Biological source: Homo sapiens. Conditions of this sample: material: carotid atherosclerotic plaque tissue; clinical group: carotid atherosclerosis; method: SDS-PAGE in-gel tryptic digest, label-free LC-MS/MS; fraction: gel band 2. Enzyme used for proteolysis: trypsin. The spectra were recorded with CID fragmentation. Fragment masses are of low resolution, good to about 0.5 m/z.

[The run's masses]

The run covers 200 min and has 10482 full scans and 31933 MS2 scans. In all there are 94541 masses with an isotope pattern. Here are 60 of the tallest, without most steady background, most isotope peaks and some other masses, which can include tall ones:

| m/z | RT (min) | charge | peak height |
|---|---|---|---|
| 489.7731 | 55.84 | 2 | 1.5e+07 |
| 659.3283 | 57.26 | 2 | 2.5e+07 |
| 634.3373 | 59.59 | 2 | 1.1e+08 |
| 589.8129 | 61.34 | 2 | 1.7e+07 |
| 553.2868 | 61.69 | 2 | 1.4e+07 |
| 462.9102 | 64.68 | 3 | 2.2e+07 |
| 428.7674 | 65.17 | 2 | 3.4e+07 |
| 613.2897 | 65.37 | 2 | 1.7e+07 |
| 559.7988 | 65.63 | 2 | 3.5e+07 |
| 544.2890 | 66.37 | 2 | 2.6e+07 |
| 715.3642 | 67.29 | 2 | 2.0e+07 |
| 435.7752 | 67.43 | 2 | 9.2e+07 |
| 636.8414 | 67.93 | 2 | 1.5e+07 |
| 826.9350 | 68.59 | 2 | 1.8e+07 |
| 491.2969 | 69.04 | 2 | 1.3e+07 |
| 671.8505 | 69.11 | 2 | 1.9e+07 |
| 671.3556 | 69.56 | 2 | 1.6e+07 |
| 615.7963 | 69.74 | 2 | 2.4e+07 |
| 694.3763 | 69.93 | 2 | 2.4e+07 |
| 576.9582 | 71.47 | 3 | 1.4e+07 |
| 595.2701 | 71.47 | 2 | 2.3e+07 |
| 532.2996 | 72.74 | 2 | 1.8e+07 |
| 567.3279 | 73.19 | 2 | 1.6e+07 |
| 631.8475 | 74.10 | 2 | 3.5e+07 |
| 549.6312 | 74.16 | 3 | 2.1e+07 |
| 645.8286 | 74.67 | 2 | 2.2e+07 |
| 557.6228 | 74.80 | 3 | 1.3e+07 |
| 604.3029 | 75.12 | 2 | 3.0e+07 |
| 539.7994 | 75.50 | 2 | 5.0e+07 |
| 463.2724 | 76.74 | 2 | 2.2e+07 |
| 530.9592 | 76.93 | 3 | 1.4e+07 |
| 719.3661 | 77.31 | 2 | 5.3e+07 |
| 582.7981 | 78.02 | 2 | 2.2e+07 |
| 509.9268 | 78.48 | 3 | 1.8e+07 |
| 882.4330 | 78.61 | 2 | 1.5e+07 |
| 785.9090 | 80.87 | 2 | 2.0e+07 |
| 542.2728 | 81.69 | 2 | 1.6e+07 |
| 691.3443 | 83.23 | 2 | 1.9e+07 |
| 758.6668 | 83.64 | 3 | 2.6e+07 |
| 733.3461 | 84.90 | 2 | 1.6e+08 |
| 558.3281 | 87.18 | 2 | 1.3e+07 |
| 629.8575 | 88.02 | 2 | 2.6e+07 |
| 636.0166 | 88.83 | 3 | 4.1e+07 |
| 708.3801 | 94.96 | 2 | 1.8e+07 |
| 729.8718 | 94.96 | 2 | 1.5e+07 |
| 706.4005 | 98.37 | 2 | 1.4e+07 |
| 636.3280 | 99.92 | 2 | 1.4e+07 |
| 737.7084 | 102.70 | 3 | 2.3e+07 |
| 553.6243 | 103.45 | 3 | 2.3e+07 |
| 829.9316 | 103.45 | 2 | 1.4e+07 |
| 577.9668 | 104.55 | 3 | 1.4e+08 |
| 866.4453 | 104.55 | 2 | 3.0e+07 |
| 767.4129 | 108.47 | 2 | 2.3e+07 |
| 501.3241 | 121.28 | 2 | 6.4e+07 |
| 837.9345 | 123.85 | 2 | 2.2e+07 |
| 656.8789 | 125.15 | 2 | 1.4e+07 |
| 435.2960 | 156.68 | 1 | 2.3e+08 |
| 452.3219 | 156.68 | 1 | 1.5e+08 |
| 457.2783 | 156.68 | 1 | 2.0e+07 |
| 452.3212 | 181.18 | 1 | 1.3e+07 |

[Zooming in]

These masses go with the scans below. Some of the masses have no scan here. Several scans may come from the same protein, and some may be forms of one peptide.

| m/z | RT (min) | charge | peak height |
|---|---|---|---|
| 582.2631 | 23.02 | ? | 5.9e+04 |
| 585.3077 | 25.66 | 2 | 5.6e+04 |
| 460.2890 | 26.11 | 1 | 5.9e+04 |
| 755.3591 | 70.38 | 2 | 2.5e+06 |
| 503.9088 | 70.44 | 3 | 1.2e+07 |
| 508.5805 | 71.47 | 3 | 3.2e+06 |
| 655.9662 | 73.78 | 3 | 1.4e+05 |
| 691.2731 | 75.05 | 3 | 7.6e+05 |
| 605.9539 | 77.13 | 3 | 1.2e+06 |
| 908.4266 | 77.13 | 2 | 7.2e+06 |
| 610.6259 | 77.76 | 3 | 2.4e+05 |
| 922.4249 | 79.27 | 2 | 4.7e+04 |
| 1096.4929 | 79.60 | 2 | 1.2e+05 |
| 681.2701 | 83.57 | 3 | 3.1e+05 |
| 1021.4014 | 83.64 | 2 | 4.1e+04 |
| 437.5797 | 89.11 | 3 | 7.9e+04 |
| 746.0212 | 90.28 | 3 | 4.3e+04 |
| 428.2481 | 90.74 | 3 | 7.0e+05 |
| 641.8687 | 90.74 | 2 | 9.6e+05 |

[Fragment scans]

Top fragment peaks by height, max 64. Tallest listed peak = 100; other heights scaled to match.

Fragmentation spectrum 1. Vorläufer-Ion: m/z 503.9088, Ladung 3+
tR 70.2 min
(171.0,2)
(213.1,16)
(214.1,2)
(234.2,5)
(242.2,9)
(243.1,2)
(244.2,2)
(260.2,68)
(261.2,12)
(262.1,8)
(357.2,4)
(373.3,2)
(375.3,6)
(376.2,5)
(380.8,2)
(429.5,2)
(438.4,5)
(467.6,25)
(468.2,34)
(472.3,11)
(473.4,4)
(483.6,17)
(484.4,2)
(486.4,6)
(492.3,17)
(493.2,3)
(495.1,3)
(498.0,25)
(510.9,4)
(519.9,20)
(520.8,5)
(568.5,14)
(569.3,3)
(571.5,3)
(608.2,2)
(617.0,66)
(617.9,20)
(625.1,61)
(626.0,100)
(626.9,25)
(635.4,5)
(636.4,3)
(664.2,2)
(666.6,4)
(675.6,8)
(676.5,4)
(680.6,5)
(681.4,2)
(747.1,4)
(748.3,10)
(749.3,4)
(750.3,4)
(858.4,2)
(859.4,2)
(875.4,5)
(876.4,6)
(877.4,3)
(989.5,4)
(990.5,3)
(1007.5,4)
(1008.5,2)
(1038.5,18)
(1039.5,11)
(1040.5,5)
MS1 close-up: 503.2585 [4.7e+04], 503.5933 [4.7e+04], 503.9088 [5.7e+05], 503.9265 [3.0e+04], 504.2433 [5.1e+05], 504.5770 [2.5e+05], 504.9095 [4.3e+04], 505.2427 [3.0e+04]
Ions assigned:
626.0,b10^2
260.2,y2
617.0,b10-H2O^2
625.1,y10^2
498.0,prec-H2O^3
519.9,b8^2
1038.5,b8
568.5,y9^2 or b9^2
1039.5,b8 13C
472.3,y4
242.2,y2-H2O
675.6,y11^2
438.4,b7^2
875.4,b7
635.4,y5
234.2,a2
750.3,y6
989.5,y8-H2O
473.4,y4 13C
1007.5,y8
990.5,y8-H2O 13C
636.4,y5 13C
1008.5,y8 13C
858.4,b7-NH3
380.8,b6^2
Proposed peptides:
* C[Carbamidomethyl]TLKPC[Carbamidomethyl]DYPDIK	99%

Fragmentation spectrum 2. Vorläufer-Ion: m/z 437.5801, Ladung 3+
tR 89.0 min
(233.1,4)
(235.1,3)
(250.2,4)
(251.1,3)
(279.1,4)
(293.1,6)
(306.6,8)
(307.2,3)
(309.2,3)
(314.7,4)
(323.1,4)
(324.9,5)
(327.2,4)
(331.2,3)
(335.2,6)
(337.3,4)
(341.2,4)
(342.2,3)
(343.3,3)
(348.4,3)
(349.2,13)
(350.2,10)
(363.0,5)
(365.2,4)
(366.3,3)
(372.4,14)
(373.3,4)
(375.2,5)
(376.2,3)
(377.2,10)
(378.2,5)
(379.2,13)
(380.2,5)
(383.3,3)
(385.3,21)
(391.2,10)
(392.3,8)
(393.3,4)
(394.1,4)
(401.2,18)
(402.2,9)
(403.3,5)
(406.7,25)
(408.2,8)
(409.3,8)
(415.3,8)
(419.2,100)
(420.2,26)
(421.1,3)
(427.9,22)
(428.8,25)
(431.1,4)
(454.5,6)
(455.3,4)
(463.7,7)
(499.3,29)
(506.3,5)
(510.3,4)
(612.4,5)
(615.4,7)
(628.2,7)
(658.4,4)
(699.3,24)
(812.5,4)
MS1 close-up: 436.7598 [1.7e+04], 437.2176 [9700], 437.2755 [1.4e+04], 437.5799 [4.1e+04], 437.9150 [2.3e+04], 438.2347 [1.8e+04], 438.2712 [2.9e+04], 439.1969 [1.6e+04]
Ions assigned:
499.3,y4
406.7,b7^2
699.3,b6
385.3,y3
628.2,b5
612.4,y5
812.5,b7
Proposed peptides:
* [Formyl]-KGEWVALNPLR	65%
* anything else	35%

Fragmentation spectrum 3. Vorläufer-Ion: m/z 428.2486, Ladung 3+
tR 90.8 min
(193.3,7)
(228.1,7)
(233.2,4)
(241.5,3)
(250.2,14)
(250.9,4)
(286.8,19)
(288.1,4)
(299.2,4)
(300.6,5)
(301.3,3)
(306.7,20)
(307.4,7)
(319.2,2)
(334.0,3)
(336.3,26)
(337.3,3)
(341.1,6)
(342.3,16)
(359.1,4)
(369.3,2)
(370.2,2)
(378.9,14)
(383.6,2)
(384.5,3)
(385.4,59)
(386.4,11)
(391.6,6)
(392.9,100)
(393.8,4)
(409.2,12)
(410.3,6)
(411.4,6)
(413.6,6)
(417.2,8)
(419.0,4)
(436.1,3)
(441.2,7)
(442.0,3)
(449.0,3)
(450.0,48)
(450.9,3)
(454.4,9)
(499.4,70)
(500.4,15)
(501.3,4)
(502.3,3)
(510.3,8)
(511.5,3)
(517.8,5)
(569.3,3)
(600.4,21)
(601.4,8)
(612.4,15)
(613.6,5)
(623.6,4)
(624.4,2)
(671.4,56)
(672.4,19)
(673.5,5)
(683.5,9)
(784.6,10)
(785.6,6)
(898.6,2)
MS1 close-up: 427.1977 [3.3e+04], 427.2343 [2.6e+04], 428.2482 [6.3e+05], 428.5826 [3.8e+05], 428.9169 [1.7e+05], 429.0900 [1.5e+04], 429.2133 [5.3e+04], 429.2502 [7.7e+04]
Ions assigned:
392.9,b7^2
499.4,y4
385.4,y3
671.4,b6
450.0,b8^2
336.3,b6^2
600.4,b5
306.7,y5^2
672.4,b6 13C
342.3,y6^2
500.4,y4 13C
612.4,y5
250.2,y4^2
386.4,y3 13C
784.6,b7
683.5,y6
601.4,b5 13C
785.6,b7 13C
613.6,y5 13C
898.6,b8
Proposed peptides:
* KGEWVALNPLR	99%

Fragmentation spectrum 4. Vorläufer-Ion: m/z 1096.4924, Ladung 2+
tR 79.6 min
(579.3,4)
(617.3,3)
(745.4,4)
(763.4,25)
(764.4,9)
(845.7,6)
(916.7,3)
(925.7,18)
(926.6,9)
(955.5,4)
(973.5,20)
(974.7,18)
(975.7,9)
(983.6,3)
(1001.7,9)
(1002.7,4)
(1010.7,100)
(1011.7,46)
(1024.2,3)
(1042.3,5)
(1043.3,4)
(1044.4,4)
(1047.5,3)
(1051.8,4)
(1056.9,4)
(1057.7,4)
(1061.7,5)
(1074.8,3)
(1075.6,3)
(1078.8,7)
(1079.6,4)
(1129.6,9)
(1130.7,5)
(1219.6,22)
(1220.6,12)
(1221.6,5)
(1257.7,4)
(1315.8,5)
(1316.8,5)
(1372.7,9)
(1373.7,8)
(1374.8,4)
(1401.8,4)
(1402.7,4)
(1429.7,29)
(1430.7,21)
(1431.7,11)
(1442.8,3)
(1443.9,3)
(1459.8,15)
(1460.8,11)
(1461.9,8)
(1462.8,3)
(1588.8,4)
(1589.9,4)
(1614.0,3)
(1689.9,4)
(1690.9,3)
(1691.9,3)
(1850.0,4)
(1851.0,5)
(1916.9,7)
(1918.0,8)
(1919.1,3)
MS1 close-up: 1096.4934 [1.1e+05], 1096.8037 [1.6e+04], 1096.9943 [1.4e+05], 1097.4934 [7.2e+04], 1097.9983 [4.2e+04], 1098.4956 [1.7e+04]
Ions assigned:
1010.7,y17^2
1429.7,b13
763.4,y6
1219.6,b11
1430.7,b13 13C
973.5,y8
925.7,y15^2
1459.8,y12
1220.6,b11 13C
1460.8,y12 13C
1001.7,y17-H2O^2
764.4,y6 13C
1372.7,y11
1129.6,y9
1918.0,b17 13C
1373.7,y11 13C
1916.9,b17
845.7,y14^2
1130.7,y9 13C
1315.8,y10
1401.8,a13
1588.8,y13
745.4,y6-H2O
955.5,y8-H2O
1689.9,y14
1589.9,y13 13C
1850.0,y15
579.3,y4
1442.8,y12-NH3
1443.9,y12-NH3 13C
1690.9,y14 13C
Proposed peptides:
* GDAVC[Carbamidomethyl]TESGWRPLPSC[Propionamide]EEK	70%
* anything else	30%

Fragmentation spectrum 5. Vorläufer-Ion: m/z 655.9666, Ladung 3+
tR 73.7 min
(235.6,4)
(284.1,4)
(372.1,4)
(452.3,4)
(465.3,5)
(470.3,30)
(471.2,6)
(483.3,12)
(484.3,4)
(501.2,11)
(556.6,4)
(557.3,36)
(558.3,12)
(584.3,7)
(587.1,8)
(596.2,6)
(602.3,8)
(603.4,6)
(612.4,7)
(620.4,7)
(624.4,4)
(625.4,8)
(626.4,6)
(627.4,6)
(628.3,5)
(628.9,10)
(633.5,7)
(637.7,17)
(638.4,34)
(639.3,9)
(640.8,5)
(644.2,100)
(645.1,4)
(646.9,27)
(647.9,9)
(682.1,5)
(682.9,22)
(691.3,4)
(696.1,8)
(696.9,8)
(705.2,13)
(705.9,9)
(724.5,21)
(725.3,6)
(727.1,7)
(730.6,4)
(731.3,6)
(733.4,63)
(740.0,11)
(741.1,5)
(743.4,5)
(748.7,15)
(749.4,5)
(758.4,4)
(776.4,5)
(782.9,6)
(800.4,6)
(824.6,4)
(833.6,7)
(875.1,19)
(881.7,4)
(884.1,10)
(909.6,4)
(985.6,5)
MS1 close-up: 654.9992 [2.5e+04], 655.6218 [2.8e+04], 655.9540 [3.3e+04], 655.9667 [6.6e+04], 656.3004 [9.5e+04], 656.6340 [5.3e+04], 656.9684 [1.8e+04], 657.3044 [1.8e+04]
Ions assigned:
733.4,y12^2
557.3,y5
470.3,y4
682.9,y11^2
724.5,y12-H2O^2
875.1,y15-H2O^2
748.7,b13^2
705.2,b12^2
483.3,b5-H2O
558.3,y5 13C
501.2,b5
740.0,b13-H2O^2
884.1,y15^2
602.3,b6
612.4,b11^2
833.6,y14^2
782.9,y13^2
471.2,y4 13C
800.4,y7
776.4,b7
743.4,y6
284.1,b3-NH3
758.4,b7-H2O
452.3,y4-H2O
Proposed peptides:
* AQTTVTC[Propionamide]M[Oxidation]ENGWSPTPR	75%
* anything else	25%

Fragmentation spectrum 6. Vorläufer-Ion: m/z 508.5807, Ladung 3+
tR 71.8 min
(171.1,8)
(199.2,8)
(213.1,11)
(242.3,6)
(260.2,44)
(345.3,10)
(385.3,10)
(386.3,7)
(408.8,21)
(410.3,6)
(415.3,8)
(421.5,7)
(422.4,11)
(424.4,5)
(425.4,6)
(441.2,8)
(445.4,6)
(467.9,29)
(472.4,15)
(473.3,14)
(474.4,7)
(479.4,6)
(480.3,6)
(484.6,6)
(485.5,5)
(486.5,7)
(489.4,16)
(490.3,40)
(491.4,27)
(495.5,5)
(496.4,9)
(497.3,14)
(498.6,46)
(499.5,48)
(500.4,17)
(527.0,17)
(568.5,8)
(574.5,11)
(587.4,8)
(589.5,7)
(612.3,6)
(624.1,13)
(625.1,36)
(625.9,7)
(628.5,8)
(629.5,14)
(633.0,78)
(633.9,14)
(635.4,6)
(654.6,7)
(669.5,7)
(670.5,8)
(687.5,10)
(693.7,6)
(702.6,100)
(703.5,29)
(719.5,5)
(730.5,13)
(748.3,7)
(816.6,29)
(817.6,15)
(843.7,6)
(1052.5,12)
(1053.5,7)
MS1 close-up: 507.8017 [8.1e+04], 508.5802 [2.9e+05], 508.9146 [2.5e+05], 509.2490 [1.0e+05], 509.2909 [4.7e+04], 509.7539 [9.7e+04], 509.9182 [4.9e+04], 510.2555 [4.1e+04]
Ions assigned:
633.0,b10^2
260.2,y2
625.1,y10^2
527.0,b8^2
489.4,a4
472.4,y4
1052.5,b8
568.5,y9^2
1053.5,b8 13C
242.3,y2-H2O
445.4,b7^2
635.4,y5
Proposed peptides:
* C[Propionamide]TLKPC[Carbamidomethyl]DYPDIK	30%
* anything else	70%

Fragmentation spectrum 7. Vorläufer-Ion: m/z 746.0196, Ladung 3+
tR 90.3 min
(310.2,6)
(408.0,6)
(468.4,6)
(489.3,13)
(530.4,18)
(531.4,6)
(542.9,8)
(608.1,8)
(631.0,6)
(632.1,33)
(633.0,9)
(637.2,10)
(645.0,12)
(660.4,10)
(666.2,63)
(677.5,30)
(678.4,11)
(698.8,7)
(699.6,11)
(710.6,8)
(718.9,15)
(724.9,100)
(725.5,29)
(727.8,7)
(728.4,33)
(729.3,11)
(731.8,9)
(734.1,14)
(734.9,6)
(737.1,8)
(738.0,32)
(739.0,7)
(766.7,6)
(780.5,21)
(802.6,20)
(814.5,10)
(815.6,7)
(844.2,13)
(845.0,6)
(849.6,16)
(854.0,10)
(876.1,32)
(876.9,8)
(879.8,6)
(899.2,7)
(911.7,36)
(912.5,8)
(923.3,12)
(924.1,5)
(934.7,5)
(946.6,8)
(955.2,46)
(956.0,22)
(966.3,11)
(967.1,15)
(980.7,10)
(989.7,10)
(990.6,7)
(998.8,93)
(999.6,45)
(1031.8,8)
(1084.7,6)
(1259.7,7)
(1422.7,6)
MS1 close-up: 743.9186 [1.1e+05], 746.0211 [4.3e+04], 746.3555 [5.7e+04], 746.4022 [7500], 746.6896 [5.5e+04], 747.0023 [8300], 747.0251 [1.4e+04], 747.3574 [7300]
Ions assigned:
998.8,y17^2
666.2,y17^3
955.2,y16^2
911.7,y15^2
632.1,y10^2
876.1,y14^2
738.0,y12^2
677.5,y6
780.5,b13^2
802.6,y13^2
530.4,y5
489.3,y8^2
678.4,y6 13C
637.2,y16^3
854.0,b14^2
814.5,y7
989.7,y17-H2O^2
1031.8,b18^2
608.1,y15^3
1259.7,b11
815.6,y7 13C
310.2,b3-H2O
531.4,y5 13C
408.0,y7^2
1422.7,b12
Proposed peptides:
* [Formyl]-IVSSAM[Oxidation]EPDREYHFGQAVR	85%
* anything else	15%

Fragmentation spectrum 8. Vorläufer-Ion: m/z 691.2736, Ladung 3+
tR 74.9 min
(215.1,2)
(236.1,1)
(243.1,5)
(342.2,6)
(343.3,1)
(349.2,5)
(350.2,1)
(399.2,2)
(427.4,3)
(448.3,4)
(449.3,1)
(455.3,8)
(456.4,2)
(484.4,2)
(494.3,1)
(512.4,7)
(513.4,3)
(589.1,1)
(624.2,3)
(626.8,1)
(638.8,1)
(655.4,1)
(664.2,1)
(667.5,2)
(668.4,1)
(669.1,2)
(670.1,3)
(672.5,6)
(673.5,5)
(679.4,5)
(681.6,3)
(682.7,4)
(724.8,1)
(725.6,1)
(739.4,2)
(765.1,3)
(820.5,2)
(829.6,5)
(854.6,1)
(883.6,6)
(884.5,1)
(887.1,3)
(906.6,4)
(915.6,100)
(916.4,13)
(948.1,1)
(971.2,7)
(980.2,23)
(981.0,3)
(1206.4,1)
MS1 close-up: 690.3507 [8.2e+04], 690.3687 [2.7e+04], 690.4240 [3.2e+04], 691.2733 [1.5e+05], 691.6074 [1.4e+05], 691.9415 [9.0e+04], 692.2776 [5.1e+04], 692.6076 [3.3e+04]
Ions assigned:
915.6,y15^2
980.2,y16^2
829.6,y13^2
243.1,b2
624.2,y5
887.1,y14^2
765.1,y12^2
215.1,a2
739.4,y6
Proposed peptides:
* IEGDEEM[Oxidation]HC[Propionamide]SDDGFWSK	70%
* anything else	30%

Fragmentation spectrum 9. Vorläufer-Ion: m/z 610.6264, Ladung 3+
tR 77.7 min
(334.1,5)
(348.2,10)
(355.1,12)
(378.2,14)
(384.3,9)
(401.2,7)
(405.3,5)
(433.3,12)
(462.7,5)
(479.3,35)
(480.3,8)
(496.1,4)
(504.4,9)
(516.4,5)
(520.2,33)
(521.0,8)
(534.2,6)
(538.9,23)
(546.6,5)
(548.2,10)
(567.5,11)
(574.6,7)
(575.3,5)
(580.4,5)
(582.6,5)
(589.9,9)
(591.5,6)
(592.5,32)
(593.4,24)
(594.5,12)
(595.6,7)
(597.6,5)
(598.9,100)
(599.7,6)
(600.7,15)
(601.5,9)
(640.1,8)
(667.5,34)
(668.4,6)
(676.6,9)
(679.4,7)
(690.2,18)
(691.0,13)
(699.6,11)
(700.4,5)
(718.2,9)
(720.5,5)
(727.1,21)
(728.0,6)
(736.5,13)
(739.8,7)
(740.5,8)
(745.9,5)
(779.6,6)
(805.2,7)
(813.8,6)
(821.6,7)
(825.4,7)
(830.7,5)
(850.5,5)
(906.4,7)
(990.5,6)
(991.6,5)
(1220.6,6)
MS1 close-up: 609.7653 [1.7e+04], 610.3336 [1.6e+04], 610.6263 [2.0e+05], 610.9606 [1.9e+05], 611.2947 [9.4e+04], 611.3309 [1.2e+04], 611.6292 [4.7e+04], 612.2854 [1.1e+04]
Ions assigned:
479.3,y4
667.5,b14-H2O^2
592.5,y5
538.9,b11-H2O^2
727.1,b15^2
378.2,y3
736.5,y7
433.3,b4
699.6,y14^2
567.5,b12-H2O^2
548.2,b11^2
676.6,b14^2
718.2,b15-H2O^2
504.4,b10^2
480.3,y4 13C
640.1,y13-H2O^2
679.4,y6
906.4,b9
1220.6,b13-H2O
534.2,b5
462.7,y9^2
334.1,b3
720.5,b7
516.4,b5-H2O
405.3,a4
830.7,y16^2
Proposed peptides:
* LGYVTADGETSGSITC[Propionamide]GK	75%
* anything else	25%

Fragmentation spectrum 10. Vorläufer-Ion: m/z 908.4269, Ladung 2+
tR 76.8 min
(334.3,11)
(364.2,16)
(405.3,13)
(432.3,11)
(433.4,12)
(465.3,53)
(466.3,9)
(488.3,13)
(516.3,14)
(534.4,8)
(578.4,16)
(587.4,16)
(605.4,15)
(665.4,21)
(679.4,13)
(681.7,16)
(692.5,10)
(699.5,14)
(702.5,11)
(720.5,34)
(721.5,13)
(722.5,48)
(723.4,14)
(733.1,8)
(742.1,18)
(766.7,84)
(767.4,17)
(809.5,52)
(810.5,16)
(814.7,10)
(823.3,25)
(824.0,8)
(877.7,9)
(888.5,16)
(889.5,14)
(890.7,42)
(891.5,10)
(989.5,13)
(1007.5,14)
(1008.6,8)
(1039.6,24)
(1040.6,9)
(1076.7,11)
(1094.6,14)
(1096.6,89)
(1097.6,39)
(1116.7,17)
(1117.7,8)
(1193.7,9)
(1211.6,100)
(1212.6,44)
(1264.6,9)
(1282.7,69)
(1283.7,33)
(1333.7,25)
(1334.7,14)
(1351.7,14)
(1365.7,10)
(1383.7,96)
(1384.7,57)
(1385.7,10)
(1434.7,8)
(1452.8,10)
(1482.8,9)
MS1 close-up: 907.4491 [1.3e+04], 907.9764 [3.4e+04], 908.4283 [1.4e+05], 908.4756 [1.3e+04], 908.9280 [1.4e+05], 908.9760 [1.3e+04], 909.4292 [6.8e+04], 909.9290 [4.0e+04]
Ions assigned:
1211.6,y12
1383.7,y14
1096.6,y11
1282.7,y13
1384.7,y14 13C
465.3,y4
809.5,y8
722.5,y7
1212.6,y12 13C
1097.6,y11 13C
720.5,b7
1283.7,y13 13C
1333.7,b14-H2O
1039.6,y10
665.4,y6
742.1,y15^2
888.5,b9-H2O
810.5,y8 13C
578.4,y5
364.2,y3
587.4,b6-H2O
605.4,b6
1094.6,b11
723.4,y7 13C
1007.5,b10
1351.7,b14
516.3,b5-H2O
1334.7,b14-H2O 13C
989.5,b10-H2O
405.3,a4
721.5,b7 13C
433.4,b4
702.5,b7-H2O
1076.7,b11-H2O
334.3,b3
1452.8,b15
1365.7,y14-H2O
814.7,y16-H2O^2
692.5,y14^2 or a7
1264.6,y13-H2O
1482.8,y15
1040.6,y10 13C
466.3,y4 13C
534.4,b5
733.1,y15-H2O^2
1434.7,b15-H2O
1008.6,b10 13C
Proposed peptides:
* LGYVTADGETSGSITC[Carbamidomethyl]GK	99%

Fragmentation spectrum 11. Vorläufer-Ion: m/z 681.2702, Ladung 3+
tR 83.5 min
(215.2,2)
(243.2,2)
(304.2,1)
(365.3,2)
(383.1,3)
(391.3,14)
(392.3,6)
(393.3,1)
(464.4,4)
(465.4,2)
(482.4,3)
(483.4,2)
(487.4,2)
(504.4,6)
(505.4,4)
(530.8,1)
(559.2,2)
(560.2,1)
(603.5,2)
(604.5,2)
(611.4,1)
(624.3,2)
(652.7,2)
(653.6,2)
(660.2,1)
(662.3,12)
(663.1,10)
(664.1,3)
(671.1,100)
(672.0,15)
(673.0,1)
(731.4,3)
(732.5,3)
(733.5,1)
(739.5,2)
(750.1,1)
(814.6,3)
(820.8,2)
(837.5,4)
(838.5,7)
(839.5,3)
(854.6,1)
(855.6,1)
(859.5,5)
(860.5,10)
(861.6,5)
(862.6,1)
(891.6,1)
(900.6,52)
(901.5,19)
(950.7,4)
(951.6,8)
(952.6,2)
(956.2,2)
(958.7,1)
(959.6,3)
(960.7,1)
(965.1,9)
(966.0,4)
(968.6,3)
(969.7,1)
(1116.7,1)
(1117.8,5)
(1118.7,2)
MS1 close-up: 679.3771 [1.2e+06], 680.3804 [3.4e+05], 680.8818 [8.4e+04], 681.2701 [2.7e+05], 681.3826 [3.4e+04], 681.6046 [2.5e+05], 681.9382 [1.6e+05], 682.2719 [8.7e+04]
Ions assigned:
900.6,y15^2
965.1,y16^2
814.6,y13^2
243.2,b2
739.5,y6
Proposed peptides:
* IEGDEEMHC[Carbamidomethyl]SDDGFWSK	99%

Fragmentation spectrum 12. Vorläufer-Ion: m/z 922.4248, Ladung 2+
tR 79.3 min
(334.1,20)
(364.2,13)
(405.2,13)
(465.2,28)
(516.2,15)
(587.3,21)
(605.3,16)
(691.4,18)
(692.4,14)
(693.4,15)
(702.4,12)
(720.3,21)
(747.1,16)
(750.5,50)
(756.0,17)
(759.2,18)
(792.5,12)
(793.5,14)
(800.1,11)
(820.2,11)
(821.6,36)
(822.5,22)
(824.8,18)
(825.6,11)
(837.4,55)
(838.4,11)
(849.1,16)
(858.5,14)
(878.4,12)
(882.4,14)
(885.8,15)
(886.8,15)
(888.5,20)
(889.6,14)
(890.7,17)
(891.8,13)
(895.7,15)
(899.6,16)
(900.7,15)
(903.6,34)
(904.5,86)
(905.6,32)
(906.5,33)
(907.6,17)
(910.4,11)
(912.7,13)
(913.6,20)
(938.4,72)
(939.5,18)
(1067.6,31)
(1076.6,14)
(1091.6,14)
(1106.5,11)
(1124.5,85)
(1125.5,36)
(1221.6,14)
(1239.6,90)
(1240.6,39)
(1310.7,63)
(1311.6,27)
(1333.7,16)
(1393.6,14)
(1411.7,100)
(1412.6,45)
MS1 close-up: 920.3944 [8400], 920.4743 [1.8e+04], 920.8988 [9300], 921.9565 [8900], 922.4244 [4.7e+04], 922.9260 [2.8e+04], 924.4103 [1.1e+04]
Against scan 10, the neutral mass is about 28.00 Da heavier. The peaks in common include scan 10's b3, b6, b7, y3 and y4. Moved by the same mass: that scan's y6 to 693.4, y7 to 750.5, y8 to 837.4, y10 to 1067.6, y11 to 1124.5.
Ions assigned:
1411.7,y14
1239.6,y12
1124.5,y11
938.4,y9
1310.7,y13
837.4,y8
750.5,y7
1412.6,y14 13C
1240.6,y12 13C
1125.5,y11 13C
906.5,b9
1067.6,y10
465.2,y4
1311.6,y13 13C
587.3,b6-H2O
720.3,b7
913.6,prec-H2O^2
888.5,b9-H2O
334.1,b3
939.5,y9 13C
907.6,b9 13C
756.0,y15^2
605.3,b6
516.2,b5-H2O
693.4,y6
889.6,b9-H2O 13C
1221.6,y12-H2O
1076.6,b11-H2O
1393.6,y14-H2O
405.2,a4
364.2,y3
702.4,b7-H2O
838.4,y8 13C
1106.5,y11-H2O
Proposed peptides:
* LGYVTADGETSGS[Formyl]ITC[Carbamidomethyl]GK	70%
* LGYVTADGETSGSIT[Formyl]C[Carbamidomethyl]GK	15%
* anything else	15%

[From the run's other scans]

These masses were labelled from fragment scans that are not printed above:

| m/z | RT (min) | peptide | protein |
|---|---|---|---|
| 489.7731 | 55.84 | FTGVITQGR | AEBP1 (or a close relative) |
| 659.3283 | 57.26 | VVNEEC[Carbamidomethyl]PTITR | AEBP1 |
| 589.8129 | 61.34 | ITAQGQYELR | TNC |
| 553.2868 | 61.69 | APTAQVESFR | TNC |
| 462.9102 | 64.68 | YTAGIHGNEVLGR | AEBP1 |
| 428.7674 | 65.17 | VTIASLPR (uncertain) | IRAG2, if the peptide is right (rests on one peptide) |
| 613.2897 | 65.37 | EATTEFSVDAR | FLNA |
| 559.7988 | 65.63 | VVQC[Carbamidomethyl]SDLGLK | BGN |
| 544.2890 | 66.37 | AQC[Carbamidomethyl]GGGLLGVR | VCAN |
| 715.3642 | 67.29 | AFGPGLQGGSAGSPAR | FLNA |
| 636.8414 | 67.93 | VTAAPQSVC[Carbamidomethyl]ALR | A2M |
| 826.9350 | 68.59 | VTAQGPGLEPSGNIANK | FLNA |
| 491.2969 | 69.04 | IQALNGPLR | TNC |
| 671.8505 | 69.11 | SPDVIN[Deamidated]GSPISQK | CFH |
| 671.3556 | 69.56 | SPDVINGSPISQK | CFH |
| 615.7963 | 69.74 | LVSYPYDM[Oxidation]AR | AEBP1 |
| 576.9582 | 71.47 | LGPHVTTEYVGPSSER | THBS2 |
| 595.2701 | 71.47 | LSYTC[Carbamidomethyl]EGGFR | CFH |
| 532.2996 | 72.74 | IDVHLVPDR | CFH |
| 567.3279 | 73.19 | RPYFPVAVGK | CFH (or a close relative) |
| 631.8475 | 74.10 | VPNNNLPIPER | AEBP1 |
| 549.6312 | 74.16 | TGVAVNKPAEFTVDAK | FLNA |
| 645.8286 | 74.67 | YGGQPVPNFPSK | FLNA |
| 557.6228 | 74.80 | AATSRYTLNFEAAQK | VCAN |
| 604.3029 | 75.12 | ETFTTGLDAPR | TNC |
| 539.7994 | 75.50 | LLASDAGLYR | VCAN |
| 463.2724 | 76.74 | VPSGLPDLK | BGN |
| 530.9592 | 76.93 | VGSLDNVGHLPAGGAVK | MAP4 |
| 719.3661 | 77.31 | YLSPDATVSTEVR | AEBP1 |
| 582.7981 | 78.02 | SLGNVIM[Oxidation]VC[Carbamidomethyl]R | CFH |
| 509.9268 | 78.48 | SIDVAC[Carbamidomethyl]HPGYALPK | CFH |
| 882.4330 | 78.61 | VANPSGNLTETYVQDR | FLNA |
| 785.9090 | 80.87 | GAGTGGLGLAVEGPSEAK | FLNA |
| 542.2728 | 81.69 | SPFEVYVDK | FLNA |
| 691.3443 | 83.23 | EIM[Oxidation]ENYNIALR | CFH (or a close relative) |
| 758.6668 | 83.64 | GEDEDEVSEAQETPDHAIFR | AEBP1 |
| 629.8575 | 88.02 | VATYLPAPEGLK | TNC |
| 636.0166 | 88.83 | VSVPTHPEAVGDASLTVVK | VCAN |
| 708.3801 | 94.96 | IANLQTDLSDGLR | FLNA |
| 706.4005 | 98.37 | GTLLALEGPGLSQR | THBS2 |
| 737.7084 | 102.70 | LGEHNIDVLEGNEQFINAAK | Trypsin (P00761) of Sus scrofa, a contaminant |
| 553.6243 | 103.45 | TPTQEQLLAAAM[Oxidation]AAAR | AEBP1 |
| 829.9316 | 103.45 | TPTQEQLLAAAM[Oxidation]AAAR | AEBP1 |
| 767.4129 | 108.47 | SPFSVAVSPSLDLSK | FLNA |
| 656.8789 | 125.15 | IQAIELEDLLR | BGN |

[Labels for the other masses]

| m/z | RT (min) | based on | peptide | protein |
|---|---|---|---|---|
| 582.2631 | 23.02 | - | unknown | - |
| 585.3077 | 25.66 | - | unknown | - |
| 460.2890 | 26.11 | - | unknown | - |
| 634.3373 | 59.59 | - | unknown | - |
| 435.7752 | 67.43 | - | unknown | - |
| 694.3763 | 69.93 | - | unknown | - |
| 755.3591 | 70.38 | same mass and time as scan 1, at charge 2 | C[Carbamidomethyl]TLKPC[Carbamidomethyl]DYPDIK | CFH |
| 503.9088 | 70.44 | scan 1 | C[Carbamidomethyl]TLKPC[Carbamidomethyl]DYPDIK | CFH |
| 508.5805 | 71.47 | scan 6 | C[Propionamide]TLKPC[Carbamidomethyl]DYPDIK (only a guess) | CFH, if the peptide is right |
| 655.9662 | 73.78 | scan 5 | AQTTVTC[Propionamide]M[Oxidation]ENGWSPTPR (uncertain) | CFH, if the peptide is right |
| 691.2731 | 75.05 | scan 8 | IEGDEEM[Oxidation]HC[Propionamide]SDDGFWSK (uncertain) | CFH, if the peptide is right |
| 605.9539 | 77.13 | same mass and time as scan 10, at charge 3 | LGYVTADGETSGSITC[Carbamidomethyl]GK | CFH |
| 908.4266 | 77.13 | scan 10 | LGYVTADGETSGSITC[Carbamidomethyl]GK | CFH |
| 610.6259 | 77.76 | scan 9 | LGYVTADGETSGSITC[Propionamide]GK (uncertain) | CFH, if the peptide is right |
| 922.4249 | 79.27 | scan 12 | LGYVTADGETSGS[Formyl]ITC[Carbamidomethyl]GK (site uncertain) | CFH |
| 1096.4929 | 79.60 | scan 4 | GDAVC[Carbamidomethyl]TESGWRPLPSC[Propionamide]EEK (uncertain) | CFH, if the peptide is right |
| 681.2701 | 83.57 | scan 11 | IEGDEEMHC[Carbamidomethyl]SDDGFWSK | CFH |
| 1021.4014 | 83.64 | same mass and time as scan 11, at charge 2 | IEGDEEMHC[Carbamidomethyl]SDDGFWSK | CFH |
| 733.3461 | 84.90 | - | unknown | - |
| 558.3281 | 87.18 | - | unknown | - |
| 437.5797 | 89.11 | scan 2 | [Formyl]-KGEWVALNPLR (uncertain) | CFH, if the peptide is right |
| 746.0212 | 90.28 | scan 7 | [Formyl]-IVSSAM[Oxidation]EPDREYHFGQAVR | CFH |
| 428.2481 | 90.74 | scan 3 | KGEWVALNPLR | CFH |
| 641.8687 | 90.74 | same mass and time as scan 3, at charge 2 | KGEWVALNPLR | CFH |
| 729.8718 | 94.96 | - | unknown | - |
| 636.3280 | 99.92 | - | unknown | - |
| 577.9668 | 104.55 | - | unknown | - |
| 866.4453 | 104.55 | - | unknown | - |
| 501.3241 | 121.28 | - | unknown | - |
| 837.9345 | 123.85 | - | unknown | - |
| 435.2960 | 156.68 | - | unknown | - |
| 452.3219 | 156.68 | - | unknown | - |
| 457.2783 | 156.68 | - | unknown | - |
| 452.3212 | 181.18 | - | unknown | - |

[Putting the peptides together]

- Scans 1, 3, 7, 10, 11 and 12: 5 peptides of Complement factor H (CFH, P08603). These scans cover residues 68-78, 157-175, 184-200, 320-331 and 479-496 of its 1231 residues. Scans 2, 4, 5, 6, 8 and 9 may belong here too.